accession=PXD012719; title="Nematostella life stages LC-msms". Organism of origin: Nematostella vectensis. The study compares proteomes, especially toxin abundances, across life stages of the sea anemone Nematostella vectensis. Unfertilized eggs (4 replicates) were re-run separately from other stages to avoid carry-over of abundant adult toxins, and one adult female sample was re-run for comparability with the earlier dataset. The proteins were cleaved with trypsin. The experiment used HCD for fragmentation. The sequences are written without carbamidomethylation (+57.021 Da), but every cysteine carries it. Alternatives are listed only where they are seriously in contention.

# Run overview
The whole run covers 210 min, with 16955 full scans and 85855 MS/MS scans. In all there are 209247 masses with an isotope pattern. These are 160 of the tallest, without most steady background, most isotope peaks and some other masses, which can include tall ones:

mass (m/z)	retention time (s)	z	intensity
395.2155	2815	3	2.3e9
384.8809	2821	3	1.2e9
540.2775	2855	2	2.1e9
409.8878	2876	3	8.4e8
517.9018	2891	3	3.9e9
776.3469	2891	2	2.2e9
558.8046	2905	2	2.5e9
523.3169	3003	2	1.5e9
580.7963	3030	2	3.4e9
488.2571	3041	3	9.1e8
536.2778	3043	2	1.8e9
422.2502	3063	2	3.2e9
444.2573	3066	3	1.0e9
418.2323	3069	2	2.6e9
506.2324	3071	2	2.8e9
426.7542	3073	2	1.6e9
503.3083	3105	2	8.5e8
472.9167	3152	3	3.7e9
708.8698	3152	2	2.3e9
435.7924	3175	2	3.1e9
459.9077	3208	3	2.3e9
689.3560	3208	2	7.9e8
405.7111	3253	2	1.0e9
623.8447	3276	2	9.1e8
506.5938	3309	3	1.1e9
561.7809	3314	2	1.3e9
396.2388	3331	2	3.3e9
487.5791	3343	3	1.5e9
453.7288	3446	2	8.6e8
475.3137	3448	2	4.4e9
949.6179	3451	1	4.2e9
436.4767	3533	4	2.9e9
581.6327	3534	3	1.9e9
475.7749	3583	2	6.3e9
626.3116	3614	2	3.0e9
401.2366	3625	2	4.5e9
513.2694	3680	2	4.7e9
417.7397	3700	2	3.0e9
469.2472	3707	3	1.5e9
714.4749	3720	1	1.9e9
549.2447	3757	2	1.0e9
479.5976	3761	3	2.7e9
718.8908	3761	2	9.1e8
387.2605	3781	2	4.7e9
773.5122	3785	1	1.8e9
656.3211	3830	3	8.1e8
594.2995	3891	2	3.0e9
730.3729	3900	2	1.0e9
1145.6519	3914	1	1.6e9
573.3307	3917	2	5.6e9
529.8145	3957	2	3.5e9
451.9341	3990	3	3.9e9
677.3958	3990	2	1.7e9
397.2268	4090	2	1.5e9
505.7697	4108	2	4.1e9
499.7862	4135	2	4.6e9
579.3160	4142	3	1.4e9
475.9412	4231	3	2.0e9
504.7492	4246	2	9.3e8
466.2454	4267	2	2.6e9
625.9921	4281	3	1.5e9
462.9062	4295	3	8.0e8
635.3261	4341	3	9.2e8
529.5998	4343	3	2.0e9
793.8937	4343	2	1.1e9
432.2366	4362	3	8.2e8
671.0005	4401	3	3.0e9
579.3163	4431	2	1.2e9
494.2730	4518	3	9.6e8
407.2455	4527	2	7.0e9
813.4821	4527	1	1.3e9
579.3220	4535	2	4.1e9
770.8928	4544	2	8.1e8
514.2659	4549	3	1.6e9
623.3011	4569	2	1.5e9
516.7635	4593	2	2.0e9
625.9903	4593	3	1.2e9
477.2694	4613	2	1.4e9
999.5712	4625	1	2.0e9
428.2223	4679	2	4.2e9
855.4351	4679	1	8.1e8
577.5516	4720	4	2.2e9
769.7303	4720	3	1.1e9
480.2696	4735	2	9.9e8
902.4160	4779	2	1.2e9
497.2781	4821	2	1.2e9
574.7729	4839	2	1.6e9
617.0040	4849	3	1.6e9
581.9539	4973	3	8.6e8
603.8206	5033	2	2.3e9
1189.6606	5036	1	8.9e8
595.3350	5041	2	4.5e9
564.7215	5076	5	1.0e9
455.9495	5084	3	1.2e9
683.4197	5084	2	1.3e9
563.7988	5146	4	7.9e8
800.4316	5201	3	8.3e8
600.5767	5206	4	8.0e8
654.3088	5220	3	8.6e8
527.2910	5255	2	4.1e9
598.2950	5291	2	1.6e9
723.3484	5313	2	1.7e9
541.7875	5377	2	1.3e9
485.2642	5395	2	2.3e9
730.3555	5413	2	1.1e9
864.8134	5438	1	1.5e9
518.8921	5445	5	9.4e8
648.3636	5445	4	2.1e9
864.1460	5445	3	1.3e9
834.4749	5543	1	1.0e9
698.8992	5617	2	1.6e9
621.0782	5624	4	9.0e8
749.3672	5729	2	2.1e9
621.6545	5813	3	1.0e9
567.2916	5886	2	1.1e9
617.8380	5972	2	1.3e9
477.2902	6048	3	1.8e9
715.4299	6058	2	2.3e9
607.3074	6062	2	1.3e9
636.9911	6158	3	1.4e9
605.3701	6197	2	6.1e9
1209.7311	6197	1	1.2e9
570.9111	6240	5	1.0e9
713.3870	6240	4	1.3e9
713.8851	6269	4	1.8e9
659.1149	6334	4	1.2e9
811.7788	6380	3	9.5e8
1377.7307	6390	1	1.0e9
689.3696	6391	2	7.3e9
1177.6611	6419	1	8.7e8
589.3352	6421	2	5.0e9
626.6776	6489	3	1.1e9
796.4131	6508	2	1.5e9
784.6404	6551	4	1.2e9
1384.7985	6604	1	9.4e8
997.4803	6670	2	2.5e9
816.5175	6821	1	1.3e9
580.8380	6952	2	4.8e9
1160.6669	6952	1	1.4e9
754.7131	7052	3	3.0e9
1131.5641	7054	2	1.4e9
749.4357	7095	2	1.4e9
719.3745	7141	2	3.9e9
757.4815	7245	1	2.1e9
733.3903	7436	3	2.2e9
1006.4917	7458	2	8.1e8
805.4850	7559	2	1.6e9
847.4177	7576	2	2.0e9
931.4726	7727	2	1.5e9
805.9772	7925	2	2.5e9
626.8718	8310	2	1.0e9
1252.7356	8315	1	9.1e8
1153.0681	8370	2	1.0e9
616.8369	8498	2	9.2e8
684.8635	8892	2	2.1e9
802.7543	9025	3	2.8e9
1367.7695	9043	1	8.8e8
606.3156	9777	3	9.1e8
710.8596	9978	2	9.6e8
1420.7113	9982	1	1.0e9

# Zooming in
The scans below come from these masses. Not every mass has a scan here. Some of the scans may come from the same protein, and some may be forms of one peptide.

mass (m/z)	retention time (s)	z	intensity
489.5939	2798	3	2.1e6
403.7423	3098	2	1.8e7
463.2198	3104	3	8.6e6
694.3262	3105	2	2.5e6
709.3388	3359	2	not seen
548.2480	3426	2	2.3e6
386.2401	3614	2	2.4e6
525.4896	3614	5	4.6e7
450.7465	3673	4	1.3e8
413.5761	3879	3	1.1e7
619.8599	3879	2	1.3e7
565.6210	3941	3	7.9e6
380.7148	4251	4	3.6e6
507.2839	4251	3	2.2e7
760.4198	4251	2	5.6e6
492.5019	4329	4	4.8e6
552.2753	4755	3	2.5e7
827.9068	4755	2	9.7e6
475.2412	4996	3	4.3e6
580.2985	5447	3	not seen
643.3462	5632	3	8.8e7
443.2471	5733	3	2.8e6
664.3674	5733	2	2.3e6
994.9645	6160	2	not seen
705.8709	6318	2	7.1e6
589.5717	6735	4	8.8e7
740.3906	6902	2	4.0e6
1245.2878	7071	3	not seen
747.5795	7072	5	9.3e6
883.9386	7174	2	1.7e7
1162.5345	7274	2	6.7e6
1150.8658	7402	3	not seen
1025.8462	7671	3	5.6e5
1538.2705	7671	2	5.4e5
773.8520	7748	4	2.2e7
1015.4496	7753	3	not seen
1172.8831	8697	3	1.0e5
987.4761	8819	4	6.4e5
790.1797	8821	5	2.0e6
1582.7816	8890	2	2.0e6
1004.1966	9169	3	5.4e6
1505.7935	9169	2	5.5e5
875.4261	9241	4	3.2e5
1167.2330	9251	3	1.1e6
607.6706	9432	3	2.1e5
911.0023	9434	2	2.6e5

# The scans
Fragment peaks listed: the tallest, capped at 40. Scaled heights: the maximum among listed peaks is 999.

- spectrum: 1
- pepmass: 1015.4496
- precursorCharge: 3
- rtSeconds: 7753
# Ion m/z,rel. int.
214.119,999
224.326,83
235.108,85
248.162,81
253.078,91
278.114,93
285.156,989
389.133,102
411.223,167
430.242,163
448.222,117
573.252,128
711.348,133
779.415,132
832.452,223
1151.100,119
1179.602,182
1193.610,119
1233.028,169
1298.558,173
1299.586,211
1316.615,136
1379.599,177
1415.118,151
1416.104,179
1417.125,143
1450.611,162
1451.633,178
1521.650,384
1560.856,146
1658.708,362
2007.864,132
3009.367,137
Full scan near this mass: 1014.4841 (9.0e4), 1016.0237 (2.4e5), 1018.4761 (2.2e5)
What it could be:
1) NVAYMVDEIWYHAGDTSTDYNWYTK selected as M+2, very likely, 90%
Protein: Ubiquinone biosynthesis protein (NEMVEDRAFT_v1g193777, A7SUS2)
Peak labels: 214.119 b2 | 285.156 b3 | 1521.650 y13 | 1658.708 y14 | 1379.599 y22²⁺ | 411.223 y3 | 1450.611 y12 | 1415.118 y23²⁺ | 711.348 y5 | 2007.864 y16 | 448.222 b4 | 278.114 YN internal | 235.108 AY internal | 248.162 y2

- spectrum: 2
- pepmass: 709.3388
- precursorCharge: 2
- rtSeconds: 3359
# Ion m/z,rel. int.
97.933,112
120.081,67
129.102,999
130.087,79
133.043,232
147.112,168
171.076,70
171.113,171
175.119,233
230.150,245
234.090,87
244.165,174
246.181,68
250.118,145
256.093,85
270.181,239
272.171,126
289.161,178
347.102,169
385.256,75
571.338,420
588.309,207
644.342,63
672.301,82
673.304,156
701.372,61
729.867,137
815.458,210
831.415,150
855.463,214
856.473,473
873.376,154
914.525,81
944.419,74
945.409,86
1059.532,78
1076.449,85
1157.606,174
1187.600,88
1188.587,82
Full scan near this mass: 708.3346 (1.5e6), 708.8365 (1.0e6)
What it could be:
1) GLVAMANSGPNDNR selected as M+2, near certain, 99%
Protein: Spliceosome-associated protein CWC27 homolog (NEMVEDRAFT_v1g90224, A7RQN6)
Peak labels: 270.181 b3 | 175.119 y1 | 289.161 y2 | 171.113 b2 | 673.304 y6 iso1 | 873.376 y8 | 672.301 y6 | 944.419 y9

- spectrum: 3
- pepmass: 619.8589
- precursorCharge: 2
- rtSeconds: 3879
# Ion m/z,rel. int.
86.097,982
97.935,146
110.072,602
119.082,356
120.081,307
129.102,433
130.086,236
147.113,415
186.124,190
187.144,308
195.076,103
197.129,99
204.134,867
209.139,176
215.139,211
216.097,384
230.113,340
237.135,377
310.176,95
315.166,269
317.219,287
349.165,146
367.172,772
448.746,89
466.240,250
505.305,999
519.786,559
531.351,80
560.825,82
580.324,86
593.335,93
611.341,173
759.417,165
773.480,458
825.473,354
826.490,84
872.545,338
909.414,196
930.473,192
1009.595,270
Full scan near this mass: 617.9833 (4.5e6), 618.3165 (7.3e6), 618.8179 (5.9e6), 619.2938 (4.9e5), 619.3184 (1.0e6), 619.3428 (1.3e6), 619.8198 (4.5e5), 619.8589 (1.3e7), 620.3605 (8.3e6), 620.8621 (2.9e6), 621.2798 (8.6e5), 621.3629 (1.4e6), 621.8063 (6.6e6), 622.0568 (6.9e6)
What it could be:
1) TQHVIETLIGK, near certain, 99%
Protein: T-complex protein 1 subunit epsilon (NEMVEDRAFT_v1g233945, A7RGP0)
Peak labels: 505.305 y9²⁺ | 86.097 Imm-L/I | 204.134 y2 | 367.172 b3 | 110.072 Imm-H | 773.480 y7 | 129.102 y1-H2O | 147.113 y1 | 237.135 HV internal | 230.113 b2 | 872.545 y8 | 187.144 TL-CO internal | 317.219 y3 | 1009.595 y9 | 466.240 b4 | 130.086 y1-NH3 | 215.139 TL internal | 186.124 y2-H2O | 209.139 HV-CO internal | 611.341 precursor-NH3²⁺ | 349.165 b3-H2O | 197.129 TL-H2O internal | 560.825 y10-NH3²⁺ | 531.351 y5

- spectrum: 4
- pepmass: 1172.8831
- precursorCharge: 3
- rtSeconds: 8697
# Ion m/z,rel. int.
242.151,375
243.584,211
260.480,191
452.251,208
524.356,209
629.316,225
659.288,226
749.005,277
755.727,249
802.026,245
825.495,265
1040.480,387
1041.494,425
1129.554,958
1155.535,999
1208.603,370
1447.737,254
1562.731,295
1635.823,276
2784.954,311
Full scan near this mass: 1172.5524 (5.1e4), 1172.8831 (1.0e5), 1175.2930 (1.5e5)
What it could be: unassigned

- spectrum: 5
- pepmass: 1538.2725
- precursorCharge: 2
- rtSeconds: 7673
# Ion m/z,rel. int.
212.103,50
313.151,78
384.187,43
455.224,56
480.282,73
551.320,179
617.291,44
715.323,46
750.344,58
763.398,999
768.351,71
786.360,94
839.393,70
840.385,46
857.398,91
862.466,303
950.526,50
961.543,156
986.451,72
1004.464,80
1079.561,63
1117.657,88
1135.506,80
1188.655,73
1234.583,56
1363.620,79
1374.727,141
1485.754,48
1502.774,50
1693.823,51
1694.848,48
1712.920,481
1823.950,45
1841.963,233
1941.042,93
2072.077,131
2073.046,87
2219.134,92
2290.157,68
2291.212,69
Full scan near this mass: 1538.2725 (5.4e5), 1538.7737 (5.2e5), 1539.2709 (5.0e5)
What it could be:
1) SISDPNTAAFMVEPIQGEAGVVVPDAGYLK, near certain, 99%
Protein: Ornithine aminotransferase (NEMVEDRAFT_v1g159041, A7RIC3)
Peak labels: 763.398 y7 | 1712.920 y17 | 862.466 y8 | 1841.963 y18 | 551.320 y5 | 961.543 y9 | 1374.727 y14 | 2072.077 y20 | 786.360 b8 | 1941.042 y19 | 2219.134 y21 | 857.398 b9 | 1004.464 b10 | 1135.506 b11 | 1363.620 b13 | 313.151 PNT internal | 480.282 y4 | 1188.655 y12 | 986.451 b10-H2O | 768.351 b8-H2O | 839.393 b9-H2O | 2290.157 y22 | 1234.583 b12 | 455.224 PNTAA internal | 1502.774 y15 | 212.103 PN internal | 1485.754 y15-NH3 | 840.385 b9-NH3 | 715.323 b7 | 1823.950 y18-H2O | 617.291 PDAGYL internal | 384.187 PNTA internal

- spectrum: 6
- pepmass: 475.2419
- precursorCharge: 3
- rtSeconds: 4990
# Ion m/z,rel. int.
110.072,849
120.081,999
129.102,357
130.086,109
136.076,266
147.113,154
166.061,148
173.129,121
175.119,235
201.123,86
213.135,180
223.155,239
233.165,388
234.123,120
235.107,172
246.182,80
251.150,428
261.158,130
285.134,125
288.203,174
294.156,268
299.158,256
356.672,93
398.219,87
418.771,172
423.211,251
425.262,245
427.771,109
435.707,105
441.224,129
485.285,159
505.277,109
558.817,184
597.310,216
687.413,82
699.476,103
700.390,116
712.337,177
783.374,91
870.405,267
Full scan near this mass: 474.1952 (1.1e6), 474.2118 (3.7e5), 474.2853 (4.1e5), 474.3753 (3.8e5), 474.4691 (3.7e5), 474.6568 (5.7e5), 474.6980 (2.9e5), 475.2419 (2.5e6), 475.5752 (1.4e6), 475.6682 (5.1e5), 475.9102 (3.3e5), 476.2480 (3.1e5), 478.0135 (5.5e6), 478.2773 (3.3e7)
What it could be:
1) [Carbamyl]-LHFLSADGDHLR, long shot, 35%
2) anything else, likely, 65%
Protein: Palmitoyl-protein thioesterase 1 (NEMVEDRAFT_v1g187212, A7S9F2), if the peptide is right
Peak labels: 120.081 Imm-F | 110.072 Imm-H | 251.150 HL internal | 233.165 FL-CO internal | 129.102 a1 | 294.156 b2 | 870.405 y8 | 299.158 y5²⁺ | 423.211 b3-H2O | 425.262 y3 | 223.155 HL-CO internal | 175.119 y1 | 597.310 y5 | 213.135 y3²⁺ | 712.337 y6 | 288.203 y2 | 261.158 FL internal | 441.224 b3 | 285.134 HF internal | 173.129 LS-CO internal | 435.707 y8²⁺ | 356.672 y6²⁺ | 783.374 y7 | 398.219 HFL internal | 201.123 LS internal

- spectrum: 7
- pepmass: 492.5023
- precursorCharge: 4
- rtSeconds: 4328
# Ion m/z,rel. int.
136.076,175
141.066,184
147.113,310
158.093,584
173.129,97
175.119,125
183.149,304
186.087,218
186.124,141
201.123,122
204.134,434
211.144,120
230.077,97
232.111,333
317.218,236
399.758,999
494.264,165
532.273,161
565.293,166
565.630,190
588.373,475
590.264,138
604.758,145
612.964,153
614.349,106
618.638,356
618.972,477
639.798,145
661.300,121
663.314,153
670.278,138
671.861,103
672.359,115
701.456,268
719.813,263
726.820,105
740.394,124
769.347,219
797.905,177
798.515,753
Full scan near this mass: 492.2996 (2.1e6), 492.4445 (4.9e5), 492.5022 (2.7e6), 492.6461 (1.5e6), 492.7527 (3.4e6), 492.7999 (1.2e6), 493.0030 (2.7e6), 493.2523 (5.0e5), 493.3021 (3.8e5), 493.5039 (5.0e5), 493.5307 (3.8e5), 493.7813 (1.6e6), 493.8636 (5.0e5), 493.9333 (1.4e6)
What it could be:
1) LCVDHDNVRPDMVVLGK, near certain, 99%
Protein: Ornithine aminotransferase (NEMVEDRAFT_v1g159041, A7RIC3)
Peak labels: 618.972 y16³⁺ iso1 | 204.134 y2 | 618.638 y16³⁺ | 147.113 y1 | 317.218 y3 | 565.630 y15³⁺ iso1 | 797.905 y14²⁺ | 565.293 y15³⁺ | 532.273 y14³⁺ | 186.124 y2-H2O | 740.394 y13²⁺ | 661.300 b11²⁺ | 672.359 y12²⁺ iso1 | 614.349 y11²⁺ | 726.820 b12²⁺ | 671.861 y12²⁺

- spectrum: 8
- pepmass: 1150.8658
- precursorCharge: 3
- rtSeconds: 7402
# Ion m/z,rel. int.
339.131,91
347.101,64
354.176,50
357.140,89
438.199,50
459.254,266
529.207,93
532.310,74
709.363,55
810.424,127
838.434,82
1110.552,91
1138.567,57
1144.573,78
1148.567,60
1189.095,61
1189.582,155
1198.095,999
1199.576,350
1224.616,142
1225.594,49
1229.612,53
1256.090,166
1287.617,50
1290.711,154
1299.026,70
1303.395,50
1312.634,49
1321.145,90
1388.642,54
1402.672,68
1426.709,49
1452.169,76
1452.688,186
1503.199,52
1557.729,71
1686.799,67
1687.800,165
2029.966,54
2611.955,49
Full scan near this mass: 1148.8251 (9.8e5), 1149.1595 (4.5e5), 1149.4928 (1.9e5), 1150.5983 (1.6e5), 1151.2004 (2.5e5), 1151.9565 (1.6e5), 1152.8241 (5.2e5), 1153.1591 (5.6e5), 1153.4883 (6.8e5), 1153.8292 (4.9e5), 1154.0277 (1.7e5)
What it could be:
1) GECTVTYEDPPTASAAIEWFNGKDFMGQSIK selected as M+1, likely, 80%
2) GECTVTYEDPPTASAAIEWFN[Deamidated]GKDFMGQSIK, long shot, 5%
The extra dalton could be deamidation or an isotope peak.
Protein: Uncharacterized protein (NEMVEDRAFT_v1g237806, A7RF99)
Peak labels (best match): 1198.095 y22²⁺ | 1687.800 y30-H2O²⁺ | 1189.582 y22-NH3²⁺ | 1224.616 y11 | 810.424 y7 | 529.207 b5-H2O | 1110.552 y10 | 1452.169 y26²⁺ | 532.310 y5 | 1557.729 y13 | 1686.799 y14 | 347.101 b3 | 1189.095 y22-H2O²⁺

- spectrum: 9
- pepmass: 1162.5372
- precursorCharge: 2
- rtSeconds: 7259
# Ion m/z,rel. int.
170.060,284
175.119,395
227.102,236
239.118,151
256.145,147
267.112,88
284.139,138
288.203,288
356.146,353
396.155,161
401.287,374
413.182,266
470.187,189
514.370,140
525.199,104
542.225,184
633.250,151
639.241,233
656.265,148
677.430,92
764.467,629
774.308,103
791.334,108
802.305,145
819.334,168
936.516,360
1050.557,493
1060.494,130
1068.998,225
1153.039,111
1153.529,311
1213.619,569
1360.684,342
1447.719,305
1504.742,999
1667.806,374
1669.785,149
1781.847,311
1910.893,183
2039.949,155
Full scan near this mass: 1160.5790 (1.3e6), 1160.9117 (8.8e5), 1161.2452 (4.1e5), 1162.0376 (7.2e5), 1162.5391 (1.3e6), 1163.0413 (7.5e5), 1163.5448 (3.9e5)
What it could be: unassigned

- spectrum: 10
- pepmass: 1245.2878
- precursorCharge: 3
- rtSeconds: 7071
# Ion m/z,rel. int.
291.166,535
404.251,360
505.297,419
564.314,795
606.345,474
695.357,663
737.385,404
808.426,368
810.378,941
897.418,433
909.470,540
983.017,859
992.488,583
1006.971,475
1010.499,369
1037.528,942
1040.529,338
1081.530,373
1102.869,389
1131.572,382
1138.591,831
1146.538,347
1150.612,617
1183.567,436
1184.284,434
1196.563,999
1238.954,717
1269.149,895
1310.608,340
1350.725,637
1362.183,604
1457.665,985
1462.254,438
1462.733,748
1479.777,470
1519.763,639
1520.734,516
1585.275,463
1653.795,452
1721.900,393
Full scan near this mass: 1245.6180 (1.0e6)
What it could be:
1) IALEHMDSIADNFPVDKDNKESLIQTAMTTLGSK selected as M+1, near certain, 99%
Protein: T-complex protein 1 subunit epsilon (NEMVEDRAFT_v1g233945, A7RGP0)
Peak labels: 1196.563 b11 | 1457.665 b13 | 1037.528 y10 | 810.378 b7 | 1269.149 y23²⁺ | 983.017 y18²⁺ | 1138.591 y21²⁺ | 564.314 b5 | 1462.733 y14-NH3 | 1238.954 precursor-H2O³⁺ | 695.357 b6 | 1519.763 y28²⁺ | 1350.725 y13 | 1150.612 y11 | 1362.183 y25²⁺ | 992.488 b9-H2O | 909.470 y9 | 291.166 y3 | 606.345 y6 | 1479.777 y14 | 1585.275 y29²⁺ | 1653.795 b15 | 1462.254 y27²⁺ | 1183.567 b21-NH3²⁺ | 897.418 b8 | 505.297 y5 | 737.385 y7 | 1721.900 y16 | 1081.530 b10 | 1010.499 b9 | 808.426 y8 | 404.251 y4 | 1310.608 b12 | 1040.529 y19²⁺

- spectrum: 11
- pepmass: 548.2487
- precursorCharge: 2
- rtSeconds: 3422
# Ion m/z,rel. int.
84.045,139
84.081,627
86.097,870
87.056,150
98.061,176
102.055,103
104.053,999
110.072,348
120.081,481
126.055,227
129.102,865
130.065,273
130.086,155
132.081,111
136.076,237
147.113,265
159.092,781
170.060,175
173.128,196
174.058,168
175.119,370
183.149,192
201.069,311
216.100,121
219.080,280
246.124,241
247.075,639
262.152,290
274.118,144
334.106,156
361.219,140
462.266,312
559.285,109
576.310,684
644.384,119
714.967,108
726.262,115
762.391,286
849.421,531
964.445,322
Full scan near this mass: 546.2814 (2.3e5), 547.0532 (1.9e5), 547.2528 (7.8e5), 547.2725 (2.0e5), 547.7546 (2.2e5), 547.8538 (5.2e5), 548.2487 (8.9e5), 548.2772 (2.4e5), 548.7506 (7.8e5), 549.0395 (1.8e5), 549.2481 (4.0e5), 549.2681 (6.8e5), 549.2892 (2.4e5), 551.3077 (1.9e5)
What it could be:
1) MDSWNTVSR, near certain, 99%
Protein: Mitochondrial import inner membrane translocase subunit (NEMVEDRAFT_v1g230807, A7SRZ6)
Peak labels: 104.053 Imm-M | 159.092 Imm-W | 576.310 y5 | 247.075 b2 | 849.421 y7 | 175.119 y1 | 964.445 y8 | 462.266 y4 | 262.152 y2 | 762.391 y6 | 219.080 a2 | 246.124 SW-CO internal | 334.106 b3 | 87.056 Imm-N | 274.118 SW internal | 361.219 y3 | 216.100 NT internal | 559.285 y5-NH3

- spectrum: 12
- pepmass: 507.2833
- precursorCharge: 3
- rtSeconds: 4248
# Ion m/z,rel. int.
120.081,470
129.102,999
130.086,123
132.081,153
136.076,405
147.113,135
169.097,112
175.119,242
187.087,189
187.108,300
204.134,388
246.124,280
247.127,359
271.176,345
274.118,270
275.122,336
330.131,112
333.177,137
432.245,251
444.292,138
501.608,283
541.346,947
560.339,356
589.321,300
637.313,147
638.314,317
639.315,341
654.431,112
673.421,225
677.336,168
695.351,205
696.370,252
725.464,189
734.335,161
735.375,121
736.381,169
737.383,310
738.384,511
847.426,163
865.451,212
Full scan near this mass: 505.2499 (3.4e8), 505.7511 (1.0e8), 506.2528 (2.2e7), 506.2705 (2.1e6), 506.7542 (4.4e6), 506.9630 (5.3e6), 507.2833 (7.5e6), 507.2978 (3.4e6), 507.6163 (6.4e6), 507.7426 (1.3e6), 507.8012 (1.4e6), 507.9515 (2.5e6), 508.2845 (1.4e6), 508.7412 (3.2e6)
What it could be:
1) KDVDFELIKVEGK, near certain, 99%
Protein: T-complex protein 1 subunit epsilon (NEMVEDRAFT_v1g233945, A7RGP0)
Peak labels: 129.102 y1-H2O | 120.081 Imm-F | 204.134 y2 | 560.339 y5 | 589.321 y10²⁺ | 187.108 y2-NH3 | 501.608 precursor-NH3³⁺ | 696.370 y12²⁺ | 432.245 y4 | 673.421 y6 | 847.426 b7 | 734.335 b6 | 333.177 y3 | 147.113 y1 | 130.086 y1-NH3 | 330.131 DVD internal
Probable co-eluting peptide: VGHASVGSVALPAVVR [z=3] - 175.119 y1 | 444.292 y4 | 541.346 y5 | 654.431 y6 | 695.351 b8 | 725.464 y7 | 865.451 b10

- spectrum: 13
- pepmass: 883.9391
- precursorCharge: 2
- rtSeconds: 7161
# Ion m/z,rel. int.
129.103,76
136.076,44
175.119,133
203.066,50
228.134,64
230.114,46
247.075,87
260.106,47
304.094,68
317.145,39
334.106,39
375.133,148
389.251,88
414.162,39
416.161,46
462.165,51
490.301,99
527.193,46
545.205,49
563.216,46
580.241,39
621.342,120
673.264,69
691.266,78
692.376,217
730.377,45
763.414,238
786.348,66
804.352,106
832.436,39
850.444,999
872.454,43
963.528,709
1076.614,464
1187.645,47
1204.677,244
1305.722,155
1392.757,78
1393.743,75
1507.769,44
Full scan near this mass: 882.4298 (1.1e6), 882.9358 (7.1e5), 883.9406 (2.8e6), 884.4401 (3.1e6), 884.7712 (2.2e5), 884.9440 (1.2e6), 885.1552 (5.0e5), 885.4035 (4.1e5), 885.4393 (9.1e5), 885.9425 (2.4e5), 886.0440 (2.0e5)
What it could be:
1) AGMDSTQLISAAMTTIR, near certain, 99%
Protein: Ubiquinone biosynthesis protein (NEMVEDRAFT_v1g193777, A7SUS2)
Peak labels: 850.444 y8 | 963.528 y9 | 1076.614 y10 | 1204.677 y11 | 763.414 y7 | 692.376 y6 | 1305.722 y12 | 375.133 b4 | 175.119 y1 | 621.342 y5 | 804.352 b8 | 490.301 y4 | 389.251 y3 | 247.075 MD internal | 1392.757 y13 | 691.266 b7 | 673.264 b7-H2O | 304.094 GMD internal | 786.348 b8-H2O | 462.165 b5 | 203.066 DS internal | 545.205 b6-H2O | 1187.645 y11-NH3 | 260.106 b3 | 563.216 b6 | 230.114 TQ internal | 1507.769 y14 | 317.145 STQ internal | 334.106 MDS internal | 832.436 y8-H2O

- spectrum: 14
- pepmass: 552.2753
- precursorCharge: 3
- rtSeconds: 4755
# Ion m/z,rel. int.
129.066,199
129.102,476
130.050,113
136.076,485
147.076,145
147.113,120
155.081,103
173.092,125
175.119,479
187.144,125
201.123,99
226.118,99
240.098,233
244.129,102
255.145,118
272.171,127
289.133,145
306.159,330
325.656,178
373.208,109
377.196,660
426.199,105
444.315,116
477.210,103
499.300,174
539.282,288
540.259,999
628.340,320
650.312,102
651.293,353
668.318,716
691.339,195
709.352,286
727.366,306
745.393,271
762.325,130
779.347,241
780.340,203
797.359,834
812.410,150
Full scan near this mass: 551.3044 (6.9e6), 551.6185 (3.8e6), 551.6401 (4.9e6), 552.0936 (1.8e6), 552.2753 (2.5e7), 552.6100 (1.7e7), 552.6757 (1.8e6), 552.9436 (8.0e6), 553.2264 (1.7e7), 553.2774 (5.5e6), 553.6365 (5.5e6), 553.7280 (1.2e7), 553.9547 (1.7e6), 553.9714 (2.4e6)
What it could be:
1) EADKISTIEQYAMR, very likely, 90%
Protein: T-complex protein 1 subunit epsilon (NEMVEDRAFT_v1g233945, A7RGP0)
Peak labels: 540.259 y4 | 797.359 y6 | 668.318 y5 | 377.196 y3 | 136.076 Imm-Y | 175.119 y1 | 651.293 y5-NH3 | 306.159 y2 | 727.366 b7-H2O | 539.282 b5-H2O | 779.347 y6-H2O | 780.340 y6-NH3 | 289.133 y2-NH3 | 173.092 a2 | 426.199 b4-H2O | 244.129 DK internal | 201.123 IS internal

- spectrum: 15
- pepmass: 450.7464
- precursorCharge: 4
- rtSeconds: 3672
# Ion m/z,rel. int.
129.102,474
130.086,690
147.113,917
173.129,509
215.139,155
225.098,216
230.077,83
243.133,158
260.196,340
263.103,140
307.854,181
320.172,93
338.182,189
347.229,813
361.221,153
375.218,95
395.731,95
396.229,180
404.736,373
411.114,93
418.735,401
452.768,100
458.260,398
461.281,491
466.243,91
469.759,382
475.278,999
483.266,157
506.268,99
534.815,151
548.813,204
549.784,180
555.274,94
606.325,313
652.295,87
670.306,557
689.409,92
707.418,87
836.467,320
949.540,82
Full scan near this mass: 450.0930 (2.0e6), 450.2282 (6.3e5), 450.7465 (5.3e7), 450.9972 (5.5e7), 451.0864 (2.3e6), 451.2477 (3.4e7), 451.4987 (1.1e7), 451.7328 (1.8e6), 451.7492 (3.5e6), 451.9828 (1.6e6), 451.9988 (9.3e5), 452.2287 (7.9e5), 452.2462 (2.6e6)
What it could be: not identified

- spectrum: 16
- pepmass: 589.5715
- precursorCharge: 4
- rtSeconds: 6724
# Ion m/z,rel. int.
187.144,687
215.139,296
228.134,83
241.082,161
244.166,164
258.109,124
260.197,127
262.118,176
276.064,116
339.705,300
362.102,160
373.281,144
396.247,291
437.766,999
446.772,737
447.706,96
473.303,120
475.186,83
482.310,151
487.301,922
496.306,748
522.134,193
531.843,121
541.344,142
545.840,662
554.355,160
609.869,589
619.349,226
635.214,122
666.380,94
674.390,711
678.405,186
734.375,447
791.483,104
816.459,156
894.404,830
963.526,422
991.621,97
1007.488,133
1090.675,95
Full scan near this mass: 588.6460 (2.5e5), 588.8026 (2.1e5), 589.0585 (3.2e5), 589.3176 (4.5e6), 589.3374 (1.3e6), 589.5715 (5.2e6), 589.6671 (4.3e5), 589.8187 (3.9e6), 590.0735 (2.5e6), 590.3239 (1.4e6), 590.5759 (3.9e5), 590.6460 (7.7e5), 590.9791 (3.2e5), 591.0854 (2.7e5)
What it could be: no peptide assigned

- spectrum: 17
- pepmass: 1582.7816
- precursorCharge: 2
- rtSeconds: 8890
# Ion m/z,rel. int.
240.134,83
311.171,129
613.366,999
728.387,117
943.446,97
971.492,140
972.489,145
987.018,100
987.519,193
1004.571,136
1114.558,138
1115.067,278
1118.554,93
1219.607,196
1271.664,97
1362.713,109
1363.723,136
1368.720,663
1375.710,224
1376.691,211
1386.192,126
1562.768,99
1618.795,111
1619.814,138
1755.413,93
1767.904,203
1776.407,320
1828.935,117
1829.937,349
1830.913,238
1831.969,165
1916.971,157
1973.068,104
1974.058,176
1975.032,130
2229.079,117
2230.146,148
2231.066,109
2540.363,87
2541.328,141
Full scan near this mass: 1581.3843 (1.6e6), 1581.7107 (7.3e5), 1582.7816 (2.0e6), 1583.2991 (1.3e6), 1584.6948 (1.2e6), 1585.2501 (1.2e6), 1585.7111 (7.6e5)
What it could be: no peptide assigned

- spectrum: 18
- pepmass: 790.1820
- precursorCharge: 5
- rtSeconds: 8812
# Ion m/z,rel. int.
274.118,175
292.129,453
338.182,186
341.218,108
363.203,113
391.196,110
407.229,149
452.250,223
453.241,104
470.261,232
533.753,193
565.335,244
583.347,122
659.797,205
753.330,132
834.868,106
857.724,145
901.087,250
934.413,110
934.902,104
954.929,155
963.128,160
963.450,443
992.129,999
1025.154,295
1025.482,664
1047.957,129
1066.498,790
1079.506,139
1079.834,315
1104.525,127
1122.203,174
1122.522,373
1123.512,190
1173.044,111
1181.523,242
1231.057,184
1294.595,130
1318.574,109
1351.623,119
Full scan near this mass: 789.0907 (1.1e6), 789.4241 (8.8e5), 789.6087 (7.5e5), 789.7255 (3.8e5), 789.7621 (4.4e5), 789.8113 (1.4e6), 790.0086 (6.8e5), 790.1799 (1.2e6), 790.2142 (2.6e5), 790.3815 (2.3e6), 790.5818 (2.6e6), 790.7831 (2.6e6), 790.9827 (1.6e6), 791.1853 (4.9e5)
What it could be:
1) ELLNIGAYVSWIQDHLVQAEYWHDPMNEKEYR, near certain, 99%
Protein: Palmitoyl-protein thioesterase 1 (NEMVEDRAFT_v1g187212, A7S9F2)
Peak labels: 992.129 y23³⁺ | 1066.498 y8 | 1025.482 y24³⁺ iso1 | 292.129 GAY internal | 1079.834 y25³⁺ iso1 | 1025.154 y24³⁺ | 901.087 y21³⁺ | 565.335 b5-H2O | 1181.523 y9 | 470.261 b4 | 452.250 b4-H2O | 659.797 y10²⁺ | 533.753 y8²⁺ | 338.182 y2 | 274.118 SW internal | 1122.203 y27³⁺ | 963.128 y22³⁺ | 1079.506 y25³⁺ | 1294.595 y20²⁺ | 1047.957 y16²⁺ | 1104.525 y17²⁺ | 583.347 b5 | 1173.044 y18²⁺ | 391.196 GAYV internal | 934.413 y14²⁺ | 1318.574 y10 | 341.218 LLN internal | 453.241 b4-NH3

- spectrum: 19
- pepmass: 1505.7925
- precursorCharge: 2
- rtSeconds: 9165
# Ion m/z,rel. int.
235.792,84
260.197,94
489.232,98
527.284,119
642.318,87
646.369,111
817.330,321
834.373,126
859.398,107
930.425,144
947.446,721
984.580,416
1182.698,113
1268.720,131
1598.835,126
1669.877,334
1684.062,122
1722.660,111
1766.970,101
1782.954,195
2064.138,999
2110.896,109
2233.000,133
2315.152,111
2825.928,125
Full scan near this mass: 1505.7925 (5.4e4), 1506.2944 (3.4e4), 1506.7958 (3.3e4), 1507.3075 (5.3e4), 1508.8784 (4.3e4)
What it could be:
1) AYADALDNIPLALAENSGLNPIQTVADIK, very likely, 90%
Protein: T-complex protein 1 subunit epsilon (NEMVEDRAFT_v1g233945, A7RGP0)
Peak labels: 2064.138 y20 | 947.446 b9 | 984.580 y9 | 1669.877 y16 | 817.330 b8-NH3 | 1782.954 y17 | 930.425 b9-NH3 | 1268.720 y12 | 1598.835 y15 | 834.373 b8 | 646.369 y6 | 260.197 y2

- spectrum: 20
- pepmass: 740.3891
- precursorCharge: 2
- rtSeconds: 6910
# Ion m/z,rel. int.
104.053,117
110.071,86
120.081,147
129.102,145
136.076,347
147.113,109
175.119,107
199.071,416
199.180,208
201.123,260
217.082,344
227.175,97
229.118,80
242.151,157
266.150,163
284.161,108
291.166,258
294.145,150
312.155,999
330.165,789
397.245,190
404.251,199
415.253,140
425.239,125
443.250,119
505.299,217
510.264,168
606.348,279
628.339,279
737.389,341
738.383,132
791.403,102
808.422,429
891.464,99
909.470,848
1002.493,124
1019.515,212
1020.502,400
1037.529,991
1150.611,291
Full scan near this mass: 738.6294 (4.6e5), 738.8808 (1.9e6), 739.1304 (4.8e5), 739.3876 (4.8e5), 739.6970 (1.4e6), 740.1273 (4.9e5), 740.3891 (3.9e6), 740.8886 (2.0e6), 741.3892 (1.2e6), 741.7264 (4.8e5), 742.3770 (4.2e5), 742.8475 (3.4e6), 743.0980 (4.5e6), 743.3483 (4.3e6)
What it could be:
1) ESLIQTAMTTLGSK, near certain, 99%
Protein: T-complex protein 1 subunit epsilon (NEMVEDRAFT_v1g233945, A7RGP0)
Peak labels: 312.155 b3-H2O | 1037.529 y10 | 909.470 y9 | 330.165 b3 | 808.422 y8 | 199.071 b2-H2O | 1020.502 y10-NH3 | 217.082 b2 | 737.389 y7 | 1150.611 y11 | 606.348 y6 | 201.123 SL internal | 291.166 y3 | 505.299 y5 | 1019.515 y10-H2O | 199.180 LI-CO internal | 404.251 y4 | 510.264 y10-H2O²⁺ | 242.151 IQ internal | 129.102 y1-H2O | 415.253 a4 | 425.239 b4-H2O | 443.250 b4 | 104.053 Imm-M | 147.113 y1 | 791.403 y8-NH3 | 891.464 y9-H2O | 227.175 LI internal

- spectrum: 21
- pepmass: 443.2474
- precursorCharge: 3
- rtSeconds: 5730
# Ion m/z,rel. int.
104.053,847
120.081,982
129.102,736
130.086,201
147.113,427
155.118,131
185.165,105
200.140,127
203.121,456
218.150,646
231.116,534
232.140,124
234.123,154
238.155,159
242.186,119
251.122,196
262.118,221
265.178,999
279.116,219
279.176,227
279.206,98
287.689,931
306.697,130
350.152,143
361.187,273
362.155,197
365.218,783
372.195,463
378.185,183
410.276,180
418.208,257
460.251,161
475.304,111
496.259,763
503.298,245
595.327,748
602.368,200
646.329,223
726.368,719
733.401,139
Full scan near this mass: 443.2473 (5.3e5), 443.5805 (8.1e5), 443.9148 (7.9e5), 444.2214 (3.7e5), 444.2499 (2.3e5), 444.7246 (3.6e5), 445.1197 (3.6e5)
What it could be:
1) LKNFVMVMFAK, near certain, 99%
Protein: Palmitoyl-protein thioesterase 1 (NEMVEDRAFT_v1g187212, A7S9F2)
Peak labels: 120.081 Imm-F | 104.053 Imm-M | 365.218 y3 | 496.259 y4 | 595.327 y5 | 129.102 y1-H2O | 726.368 y6 | 218.150 y2 | 231.116 VM internal | 203.121 VM-CO internal | 147.113 y1 | 361.187 NFV internal | 503.298 b4 | 262.118 NF internal | 279.116 MF internal | 130.086 y1-NH3 | 602.368 b5 | 362.155 MVM internal | 251.122 MF-CO internal | 378.185 FVM internal | 234.123 NF-CO internal | 350.152 MFA internal | 733.401 b6 | 200.140 y2-H2O | 242.186 b2 | 475.304 a4

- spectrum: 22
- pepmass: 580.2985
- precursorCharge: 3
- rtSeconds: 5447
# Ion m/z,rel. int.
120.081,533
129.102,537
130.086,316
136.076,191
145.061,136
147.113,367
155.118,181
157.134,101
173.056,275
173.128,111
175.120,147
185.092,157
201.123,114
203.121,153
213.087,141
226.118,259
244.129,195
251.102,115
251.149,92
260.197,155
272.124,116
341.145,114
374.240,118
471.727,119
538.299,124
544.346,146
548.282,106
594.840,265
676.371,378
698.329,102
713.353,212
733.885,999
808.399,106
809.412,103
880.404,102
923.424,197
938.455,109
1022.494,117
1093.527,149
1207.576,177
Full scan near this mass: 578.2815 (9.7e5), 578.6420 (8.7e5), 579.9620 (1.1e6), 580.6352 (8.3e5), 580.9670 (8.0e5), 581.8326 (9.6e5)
What it could be: not identified

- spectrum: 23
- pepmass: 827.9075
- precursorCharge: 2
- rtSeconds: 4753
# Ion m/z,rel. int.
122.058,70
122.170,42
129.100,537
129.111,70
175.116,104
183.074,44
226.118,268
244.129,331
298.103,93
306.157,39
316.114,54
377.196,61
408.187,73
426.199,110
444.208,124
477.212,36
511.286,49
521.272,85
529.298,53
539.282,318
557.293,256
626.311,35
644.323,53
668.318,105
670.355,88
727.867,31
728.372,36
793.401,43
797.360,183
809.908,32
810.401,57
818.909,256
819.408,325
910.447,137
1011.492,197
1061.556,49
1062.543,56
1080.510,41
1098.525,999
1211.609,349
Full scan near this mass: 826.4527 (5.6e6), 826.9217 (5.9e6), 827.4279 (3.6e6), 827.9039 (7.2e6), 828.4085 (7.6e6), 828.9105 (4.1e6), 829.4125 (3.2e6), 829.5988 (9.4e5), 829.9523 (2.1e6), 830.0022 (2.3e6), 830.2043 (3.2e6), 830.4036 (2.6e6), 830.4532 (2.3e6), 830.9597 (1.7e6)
Same neutral mass as scan 14, at another charge and at about the same time. The peaks in common include that scan's y1, y2, y3, y5 and y6.
What it could be:
1) EADKISTIEQYAMR, near certain, 99%
Protein: T-complex protein 1 subunit epsilon (NEMVEDRAFT_v1g233945, A7RGP0)
Peak labels: 1098.525 y9 | 1211.609 y10 | 244.129 DK internal | 819.408 precursor-H2O²⁺ iso1 | 539.282 b5-H2O | 557.293 b5 | 818.909 precursor-H2O²⁺ | 1011.492 y8 | 797.360 y6 | 910.447 y7 | 444.208 b4 | 426.199 b4-H2O | 668.318 y5 | 175.116 y1 | 298.103 b3-H2O | 670.355 y11²⁺ | 377.196 y3 | 316.114 b3 | 529.298 a5 | 644.323 b6 | 183.074 b2-H2O | 1080.510 y9-H2O | 306.157 y2 | 728.372 y12²⁺ iso1 | 626.311 b6-H2O | 727.867 y12²⁺

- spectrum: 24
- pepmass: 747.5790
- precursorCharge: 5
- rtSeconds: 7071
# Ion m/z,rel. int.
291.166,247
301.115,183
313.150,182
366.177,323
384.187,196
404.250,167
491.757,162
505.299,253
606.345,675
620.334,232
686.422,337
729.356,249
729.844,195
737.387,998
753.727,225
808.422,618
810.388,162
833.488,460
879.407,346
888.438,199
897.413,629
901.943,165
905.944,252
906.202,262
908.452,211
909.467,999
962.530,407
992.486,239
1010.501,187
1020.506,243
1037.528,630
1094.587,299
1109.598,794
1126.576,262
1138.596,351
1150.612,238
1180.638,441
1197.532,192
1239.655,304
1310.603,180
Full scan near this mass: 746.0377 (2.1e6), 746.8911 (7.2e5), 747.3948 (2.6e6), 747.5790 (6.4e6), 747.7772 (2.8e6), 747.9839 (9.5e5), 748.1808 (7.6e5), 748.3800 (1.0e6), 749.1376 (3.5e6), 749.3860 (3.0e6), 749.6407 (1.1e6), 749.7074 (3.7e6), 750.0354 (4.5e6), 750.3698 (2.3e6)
What it could be:
1) IALEHMDSIADNFPVDKDNKESLIQTAMTTLGSK selected as M+1, very likely, 90%
Protein: T-complex protein 1 subunit epsilon (NEMVEDRAFT_v1g233945, A7RGP0)
Peak labels: 909.467 y9 | 737.387 y7 | 606.345 y6 | 1037.528 y10 | 897.413 b8 | 808.422 y8 | 1138.596 y21²⁺ | 879.407 b8-H2O | 505.299 y5 | 291.166 y3 | 1020.506 y10-NH3 | 992.486 b9-H2O | 1150.612 y11 | 908.452 y25³⁺ | 1010.501 b9 | 301.115 ADN internal | 1310.603 b12 | 404.250 y4 | 810.388 b7

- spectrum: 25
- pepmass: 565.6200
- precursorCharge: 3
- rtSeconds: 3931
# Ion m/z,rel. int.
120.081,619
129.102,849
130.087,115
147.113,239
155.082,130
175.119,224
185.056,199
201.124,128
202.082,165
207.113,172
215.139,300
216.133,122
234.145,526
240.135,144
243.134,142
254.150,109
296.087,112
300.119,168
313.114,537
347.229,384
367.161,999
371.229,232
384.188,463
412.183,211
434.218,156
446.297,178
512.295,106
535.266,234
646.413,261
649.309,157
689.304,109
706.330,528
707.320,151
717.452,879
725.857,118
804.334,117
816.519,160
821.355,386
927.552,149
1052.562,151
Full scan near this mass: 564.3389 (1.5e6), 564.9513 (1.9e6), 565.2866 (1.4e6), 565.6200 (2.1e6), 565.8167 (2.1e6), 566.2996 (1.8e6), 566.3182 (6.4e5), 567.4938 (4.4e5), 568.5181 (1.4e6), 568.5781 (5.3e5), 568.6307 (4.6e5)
What it could be: no confident match

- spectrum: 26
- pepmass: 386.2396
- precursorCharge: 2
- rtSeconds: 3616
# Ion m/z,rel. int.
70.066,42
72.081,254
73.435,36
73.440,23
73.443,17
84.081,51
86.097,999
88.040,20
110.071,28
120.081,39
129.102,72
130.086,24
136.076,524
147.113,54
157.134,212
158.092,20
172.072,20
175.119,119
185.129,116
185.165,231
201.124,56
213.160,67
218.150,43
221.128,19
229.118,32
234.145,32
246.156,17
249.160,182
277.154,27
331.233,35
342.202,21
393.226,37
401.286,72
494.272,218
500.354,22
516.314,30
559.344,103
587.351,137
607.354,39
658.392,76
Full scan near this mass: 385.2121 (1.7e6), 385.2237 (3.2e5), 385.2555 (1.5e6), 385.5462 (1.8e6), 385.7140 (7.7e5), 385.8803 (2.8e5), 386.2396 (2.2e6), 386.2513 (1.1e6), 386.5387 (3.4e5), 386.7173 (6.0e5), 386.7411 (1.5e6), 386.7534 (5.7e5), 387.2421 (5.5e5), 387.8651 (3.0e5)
What it could be:
1) LAADLIR, near certain, 98%
Protein: Ars2/serrate-like protein (NEMVEDRAFT_v1g239938, A7RQB5)
Peak labels: 86.097 Imm-L/I | 157.134 a2 | 587.351 y5 | 175.119 y1 | 185.129 b2 | 658.392 y6 | 401.286 y3 | 201.124 DL-CO internal | 229.118 DL internal | 516.314 y4 | 342.202 DLI internal | 88.040 Imm-D | 158.092 y1-NH3

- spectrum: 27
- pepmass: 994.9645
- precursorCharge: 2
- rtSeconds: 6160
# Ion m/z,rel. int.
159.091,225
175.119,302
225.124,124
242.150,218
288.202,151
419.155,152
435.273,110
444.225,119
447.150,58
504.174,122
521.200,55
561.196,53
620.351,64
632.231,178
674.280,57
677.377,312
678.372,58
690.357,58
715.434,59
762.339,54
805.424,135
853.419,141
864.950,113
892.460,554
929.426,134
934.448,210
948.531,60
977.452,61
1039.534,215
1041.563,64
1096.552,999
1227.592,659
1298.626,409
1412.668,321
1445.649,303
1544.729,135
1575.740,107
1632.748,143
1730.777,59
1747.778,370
What it could be:
1) LQN[Deamidated]GYNAMGFSQGGQFLR, near certain, 99%
Protein: Palmitoyl-protein thioesterase 1 (NEMVEDRAFT_v1g187212, A7S9F2)
Peak labels: 1096.552 y10 | 1227.592 y11 | 892.460 y8 | 1298.626 y12 | 1747.778 y16 | 1412.668 y13 | 677.377 y6 | 175.119 y1 | 242.150 b2 | 1039.534 y9 | 288.202 y2 | 1632.748 y15 | 805.424 y7 | 929.426 y17-H2O²⁺ | 225.124 b2-NH3 | 435.273 y3 | 1575.740 y14 | 620.351 y5 | 1730.777 y16-NH3 | 674.280 b6-NH3 | 762.339 b7

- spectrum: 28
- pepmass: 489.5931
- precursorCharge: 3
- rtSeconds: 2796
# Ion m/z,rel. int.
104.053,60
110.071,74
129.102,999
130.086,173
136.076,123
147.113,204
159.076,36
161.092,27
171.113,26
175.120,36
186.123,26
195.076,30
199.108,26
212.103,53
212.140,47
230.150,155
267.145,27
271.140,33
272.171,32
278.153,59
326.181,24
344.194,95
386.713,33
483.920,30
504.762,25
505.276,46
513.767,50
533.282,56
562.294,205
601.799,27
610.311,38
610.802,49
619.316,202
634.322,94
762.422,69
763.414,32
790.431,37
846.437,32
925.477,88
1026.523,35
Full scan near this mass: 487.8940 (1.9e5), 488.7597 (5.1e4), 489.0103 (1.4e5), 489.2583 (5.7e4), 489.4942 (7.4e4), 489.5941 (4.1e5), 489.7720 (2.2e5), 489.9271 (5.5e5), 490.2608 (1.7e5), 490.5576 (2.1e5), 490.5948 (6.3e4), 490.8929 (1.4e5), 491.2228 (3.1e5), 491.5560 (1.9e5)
What it could be:
1) TKNPTYKENLMK, near certain, 99%
Protein: Palmitoyl-protein thioesterase 1 (NEMVEDRAFT_v1g187212, A7S9F2)
Peak labels: 129.102 y1-H2O | 562.294 y9²⁺ | 147.113 y1 | 619.316 y10²⁺ | 130.086 y1-NH3 | 230.150 b2 | 136.076 Imm-Y | 344.194 b3 | 634.322 y5 | 925.477 y7 | 762.422 y6 | 104.053 Imm-M | 278.153 y2 | 212.103 NP internal | 513.767 y8²⁺ | 610.802 y10-NH3²⁺ | 212.140 b2-H2O | 505.276 y4 | 610.311 y10-H2O²⁺ | 1026.523 y8 | 483.920 precursor-NH3³⁺ | 171.113 PT-CO internal | 199.108 PT internal | 504.762 y8-H2O²⁺ | 326.181 b3-H2O

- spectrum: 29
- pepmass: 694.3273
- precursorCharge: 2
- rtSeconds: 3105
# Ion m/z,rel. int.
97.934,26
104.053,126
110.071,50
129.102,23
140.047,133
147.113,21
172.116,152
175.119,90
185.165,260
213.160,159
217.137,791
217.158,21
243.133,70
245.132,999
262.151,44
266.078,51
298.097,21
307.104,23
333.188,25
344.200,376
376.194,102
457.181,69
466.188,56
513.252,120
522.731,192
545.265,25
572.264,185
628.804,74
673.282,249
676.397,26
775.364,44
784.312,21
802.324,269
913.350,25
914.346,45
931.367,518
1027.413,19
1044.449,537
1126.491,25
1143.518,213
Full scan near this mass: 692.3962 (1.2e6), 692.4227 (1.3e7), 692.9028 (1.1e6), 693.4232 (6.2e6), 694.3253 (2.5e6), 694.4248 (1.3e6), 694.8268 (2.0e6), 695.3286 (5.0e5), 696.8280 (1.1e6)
What it could be:
1) MLVIEECHNSR, near certain, 99%
Protein: T-complex protein 1 subunit epsilon (NEMVEDRAFT_v1g233945, A7RGP0)
Peak labels: 245.132 b2 | 217.137 a2 | 1044.449 y8 | 931.367 y7 | 344.200 b3 | 802.324 y6 | 185.165 LV-CO internal | 673.282 y5 | 1143.518 y9 | 522.731 y8²⁺ | 572.264 y9²⁺ | 213.160 LV internal | 104.053 Imm-M | 513.252 y4 | 376.194 y3 | 175.119 y1 | 628.804 y10²⁺ | 243.133 IE internal | 457.181 y7-H2O²⁺ | 466.188 y7²⁺ | 110.071 Imm-H | 914.346 y7-NH3 | 262.151 y2 | 1126.491 b9 | 913.350 y7-H2O | 784.312 y6-H2O | 298.097 CH internal

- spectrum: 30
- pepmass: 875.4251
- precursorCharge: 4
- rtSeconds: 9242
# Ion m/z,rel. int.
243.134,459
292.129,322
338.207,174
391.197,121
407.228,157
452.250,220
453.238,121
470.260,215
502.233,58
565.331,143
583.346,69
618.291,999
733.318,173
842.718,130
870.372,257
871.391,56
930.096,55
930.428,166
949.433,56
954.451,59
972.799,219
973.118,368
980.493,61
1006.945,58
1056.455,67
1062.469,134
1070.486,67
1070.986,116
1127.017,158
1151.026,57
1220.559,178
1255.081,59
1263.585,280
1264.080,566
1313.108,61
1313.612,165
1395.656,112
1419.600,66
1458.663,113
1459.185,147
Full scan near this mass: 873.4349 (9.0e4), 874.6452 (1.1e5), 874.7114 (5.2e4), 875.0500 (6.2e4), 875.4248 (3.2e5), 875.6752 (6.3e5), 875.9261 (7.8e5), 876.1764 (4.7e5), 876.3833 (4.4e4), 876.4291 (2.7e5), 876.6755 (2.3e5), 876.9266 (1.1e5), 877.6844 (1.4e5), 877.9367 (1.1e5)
Relative to scan 18, the neutral mass is about 448.20 Da lighter. Recurring here: scan 18's b4 and b5. Moved by the same mass, divided by the ion's charge: that scan's y8 to 618.291 (y5 here), y9 to 733.318 (y6 here), y10 to 870.372 (y7 here), y20²⁺ to 1070.486 (y17²⁺ here), y23³⁺ to 842.718 (y20³⁺ here).
What it could be:
1) ELLNIGAYVSWIQDHLVQAEYWHDPMNEK, very likely, 90%
Protein: Palmitoyl-protein thioesterase 1 (NEMVEDRAFT_v1g187212, A7S9F2)
Peak labels: 618.291 y5 | 1264.080 y20²⁺ iso1 | 243.134 b2 | 292.129 GAY internal | 1263.585 y20²⁺ | 870.372 y7 | 452.250 b4-H2O | 972.799 y24³⁺ | 470.260 b4 | 338.207 b3-H2O | 733.318 y6 | 930.428 y22³⁺ iso1 | 1313.612 y21²⁺ iso1 | 1127.017 y18²⁺ | 565.331 b5-H2O | 842.718 y20³⁺ | 391.197 GAYV internal | 453.238 b4-NH3 | 1070.986 y17²⁺ iso1 | 1458.663 y24²⁺ | 583.346 b5 | 1056.455 y8 | 1070.486 y17²⁺ | 1419.600 y11 | 1313.108 y21²⁺ | 1255.081 y20-NH3²⁺ | 871.391 y14-H2O²⁺ | 930.096 y22³⁺

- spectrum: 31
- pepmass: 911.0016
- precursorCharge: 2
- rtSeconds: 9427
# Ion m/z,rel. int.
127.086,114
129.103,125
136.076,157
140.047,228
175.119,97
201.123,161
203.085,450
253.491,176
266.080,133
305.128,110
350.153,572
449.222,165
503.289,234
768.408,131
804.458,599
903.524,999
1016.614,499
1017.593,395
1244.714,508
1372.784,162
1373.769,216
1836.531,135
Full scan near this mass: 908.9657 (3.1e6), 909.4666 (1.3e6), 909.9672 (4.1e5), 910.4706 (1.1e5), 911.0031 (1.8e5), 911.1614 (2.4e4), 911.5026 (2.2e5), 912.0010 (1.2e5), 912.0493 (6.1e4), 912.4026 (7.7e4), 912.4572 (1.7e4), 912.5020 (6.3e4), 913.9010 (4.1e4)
What it could be:
1) AMFVQDLIVSTLGSALR, near certain, 99%
Protein: RING-type E3 ubiquitin transferase (NEMVEDRAFT_v1g189692, A7SGR5)
Peak labels: 903.524 y9 | 804.458 y8 | 350.153 b3 | 1244.714 y12 | 1016.614 y10 | 203.085 b2 | 503.289 y5 | 449.222 b4 | 1372.784 y13 | 175.119 y1

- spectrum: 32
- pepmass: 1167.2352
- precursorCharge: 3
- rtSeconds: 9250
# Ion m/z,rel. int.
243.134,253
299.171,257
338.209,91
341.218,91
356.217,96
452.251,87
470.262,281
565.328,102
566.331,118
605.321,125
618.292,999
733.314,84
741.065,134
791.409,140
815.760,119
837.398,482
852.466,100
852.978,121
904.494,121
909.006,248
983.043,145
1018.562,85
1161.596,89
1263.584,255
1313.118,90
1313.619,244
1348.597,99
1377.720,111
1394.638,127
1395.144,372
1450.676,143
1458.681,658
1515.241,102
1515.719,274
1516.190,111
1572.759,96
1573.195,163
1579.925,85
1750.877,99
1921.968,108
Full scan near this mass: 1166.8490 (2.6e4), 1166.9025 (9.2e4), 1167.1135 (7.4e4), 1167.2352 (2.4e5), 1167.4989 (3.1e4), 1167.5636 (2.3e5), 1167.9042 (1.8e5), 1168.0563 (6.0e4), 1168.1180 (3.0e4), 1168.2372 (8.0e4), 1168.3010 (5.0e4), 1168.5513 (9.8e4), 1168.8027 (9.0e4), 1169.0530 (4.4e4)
What it could be:
1) ELLNIGAYVSWIQDHLVQAEYWHDPMNEK selected as M+1, very likely, 90%
Protein: Palmitoyl-protein thioesterase 1 (NEMVEDRAFT_v1g187212, A7S9F2)
Peak labels: 618.292 y5 | 1458.681 y24²⁺ | 1395.144 y22²⁺ iso1 | 470.262 b4 | 299.171 VQA internal | 1263.584 y20²⁺ | 243.134 b2 | 1313.619 y21²⁺ iso1 | 1394.638 y22²⁺ | 566.331 b5-H2O iso1 | 565.328 b5-H2O | 1515.241 y25²⁺ | 356.217 b3 | 341.218 LLN internal | 338.209 b3-H2O | 1313.118 y21²⁺ | 452.251 b4-H2O | 733.314 y6

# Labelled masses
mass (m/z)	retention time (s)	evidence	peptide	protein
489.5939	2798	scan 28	TKNPTYKENLMK	Palmitoyl-protein thioesterase 1 (A7S9F2)
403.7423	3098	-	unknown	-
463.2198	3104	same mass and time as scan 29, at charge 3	MLVIEECHNSR	T-complex protein 1 subunit epsilon (A7RGP0)
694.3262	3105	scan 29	MLVIEECHNSR	T-complex protein 1 subunit epsilon (A7RGP0)
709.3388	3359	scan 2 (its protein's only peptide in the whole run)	GLVAMANSGPNDNR selected as M+2	Spliceosome-associated protein CWC27 homolog (A7RQN6) (rests on one peptide)
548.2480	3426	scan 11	MDSWNTVSR	Mitochondrial import inner membrane translocase subunit (A7SRZ6)
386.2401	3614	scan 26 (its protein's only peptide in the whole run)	LAADLIR	Ars2/serrate-like protein (A7RQB5) (rests on one peptide)
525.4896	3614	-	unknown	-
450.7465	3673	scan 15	unknown	-
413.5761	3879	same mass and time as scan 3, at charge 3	TQHVIETLIGK	T-complex protein 1 subunit epsilon (A7RGP0)
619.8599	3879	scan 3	TQHVIETLIGK	T-complex protein 1 subunit epsilon (A7RGP0)
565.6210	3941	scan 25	unknown	-
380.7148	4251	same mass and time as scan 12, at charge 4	KDVDFELIKVEGK	T-complex protein 1 subunit epsilon (A7RGP0)
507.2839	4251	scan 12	KDVDFELIKVEGK	T-complex protein 1 subunit epsilon (A7RGP0)
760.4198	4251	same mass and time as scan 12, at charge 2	KDVDFELIKVEGK	T-complex protein 1 subunit epsilon (A7RGP0)
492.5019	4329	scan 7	LCVDHDNVRPDMVVLGK	Ornithine aminotransferase (A7RIC3)
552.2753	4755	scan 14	EADKISTIEQYAMR	T-complex protein 1 subunit epsilon (A7RGP0)
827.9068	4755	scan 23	EADKISTIEQYAMR	T-complex protein 1 subunit epsilon (A7RGP0)
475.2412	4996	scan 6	[Carbamyl]-LHFLSADGDHLR (only a guess)	Palmitoyl-protein thioesterase 1 (A7S9F2), if the peptide is right
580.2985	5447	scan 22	unknown	-
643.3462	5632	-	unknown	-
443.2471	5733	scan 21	LKNFVMVMFAK	Palmitoyl-protein thioesterase 1 (A7S9F2)
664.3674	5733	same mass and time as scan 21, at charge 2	LKNFVMVMFAK	Palmitoyl-protein thioesterase 1 (A7S9F2)
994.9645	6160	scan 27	LQN[Deamidated]GYNAMGFSQGGQFLR	Palmitoyl-protein thioesterase 1 (A7S9F2)
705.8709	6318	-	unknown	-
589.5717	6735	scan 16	unknown	-
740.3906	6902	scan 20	ESLIQTAMTTLGSK	T-complex protein 1 subunit epsilon (A7RGP0)
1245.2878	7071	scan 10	IALEHMDSIADNFPVDKDNKESLIQTAMTTLGSK selected as M+1	T-complex protein 1 subunit epsilon (A7RGP0)
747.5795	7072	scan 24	IALEHMDSIADNFPVDKDNKESLIQTAMTTLGSK selected as M+1	T-complex protein 1 subunit epsilon (A7RGP0)
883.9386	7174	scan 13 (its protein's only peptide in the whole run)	AGMDSTQLISAAMTTIR	Ubiquinone biosynthesis protein (A7SUS2) (rests on one peptide)
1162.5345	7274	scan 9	unknown	-
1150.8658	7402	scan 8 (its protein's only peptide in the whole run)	GECTVTYEDPPTASAAIEWFNGKDFMGQSIK selected as M+1 (uncertain)	Uncharacterized protein (A7RF99) (rests on one peptide)
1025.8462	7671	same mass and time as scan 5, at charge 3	SISDPNTAAFMVEPIQGEAGVVVPDAGYLK	Ornithine aminotransferase (A7RIC3)
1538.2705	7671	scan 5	SISDPNTAAFMVEPIQGEAGVVVPDAGYLK	Ornithine aminotransferase (A7RIC3)
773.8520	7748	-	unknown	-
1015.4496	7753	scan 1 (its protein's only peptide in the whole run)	NVAYMVDEIWYHAGDTSTDYNWYTK selected as M+2	Ubiquinone biosynthesis protein (A7SUS2) (rests on one peptide)
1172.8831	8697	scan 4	unknown	-
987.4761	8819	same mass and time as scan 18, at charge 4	ELLNIGAYVSWIQDHLVQAEYWHDPMNEKEYR	Palmitoyl-protein thioesterase 1 (A7S9F2)
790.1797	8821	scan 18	ELLNIGAYVSWIQDHLVQAEYWHDPMNEKEYR	Palmitoyl-protein thioesterase 1 (A7S9F2)
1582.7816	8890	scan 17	unknown	-
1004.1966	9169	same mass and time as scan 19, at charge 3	AYADALDNIPLALAENSGLNPIQTVADIK	T-complex protein 1 subunit epsilon (A7RGP0)
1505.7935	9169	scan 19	AYADALDNIPLALAENSGLNPIQTVADIK	T-complex protein 1 subunit epsilon (A7RGP0)
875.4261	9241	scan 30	ELLNIGAYVSWIQDHLVQAEYWHDPMNEK	Palmitoyl-protein thioesterase 1 (A7S9F2)
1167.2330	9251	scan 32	ELLNIGAYVSWIQDHLVQAEYWHDPMNEK selected as M+1	Palmitoyl-protein thioesterase 1 (A7S9F2)
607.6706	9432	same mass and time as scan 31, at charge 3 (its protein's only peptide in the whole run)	AMFVQDLIVSTLGSALR	RING-type E3 ubiquitin transferase (A7SGR5) (rests on one peptide)
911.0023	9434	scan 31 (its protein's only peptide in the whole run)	AMFVQDLIVSTLGSALR	RING-type E3 ubiquitin transferase (A7SGR5) (rests on one peptide)

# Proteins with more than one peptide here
- Scans 1 and 13: 2 peptides of Ubiquinone biosynthesis protein (NEMVEDRAFT_v1g193777, A7SUS2). These scans cover residues 207-231 and 281-297 of its 307 residues.
- Scans 3, 10, 12, 14, 19, 20, 23, 24 and 29: 7 peptides of T-complex protein 1 subunit epsilon (NEMVEDRAFT_v1g233945, A7RGP0). These scans cover residues 149-182, 208-220, 377-387, 442-484 and 509-519 of its 546 residues.
- Scans 5 and 7: 2 peptides of Ornithine aminotransferase (NEMVEDRAFT_v1g159041, A7RIC3). These scans cover residues 209-238 and 267-283 of its 431 residues.
- Scans 18, 21, 27, 28, 30 and 32: 5 peptides of Palmitoyl-protein thioesterase 1 (NEMVEDRAFT_v1g187212, A7S9F2). These scans cover residues 65-82, 125-156 and 170-192 of its 266 residues. Scan 6 may belong here too.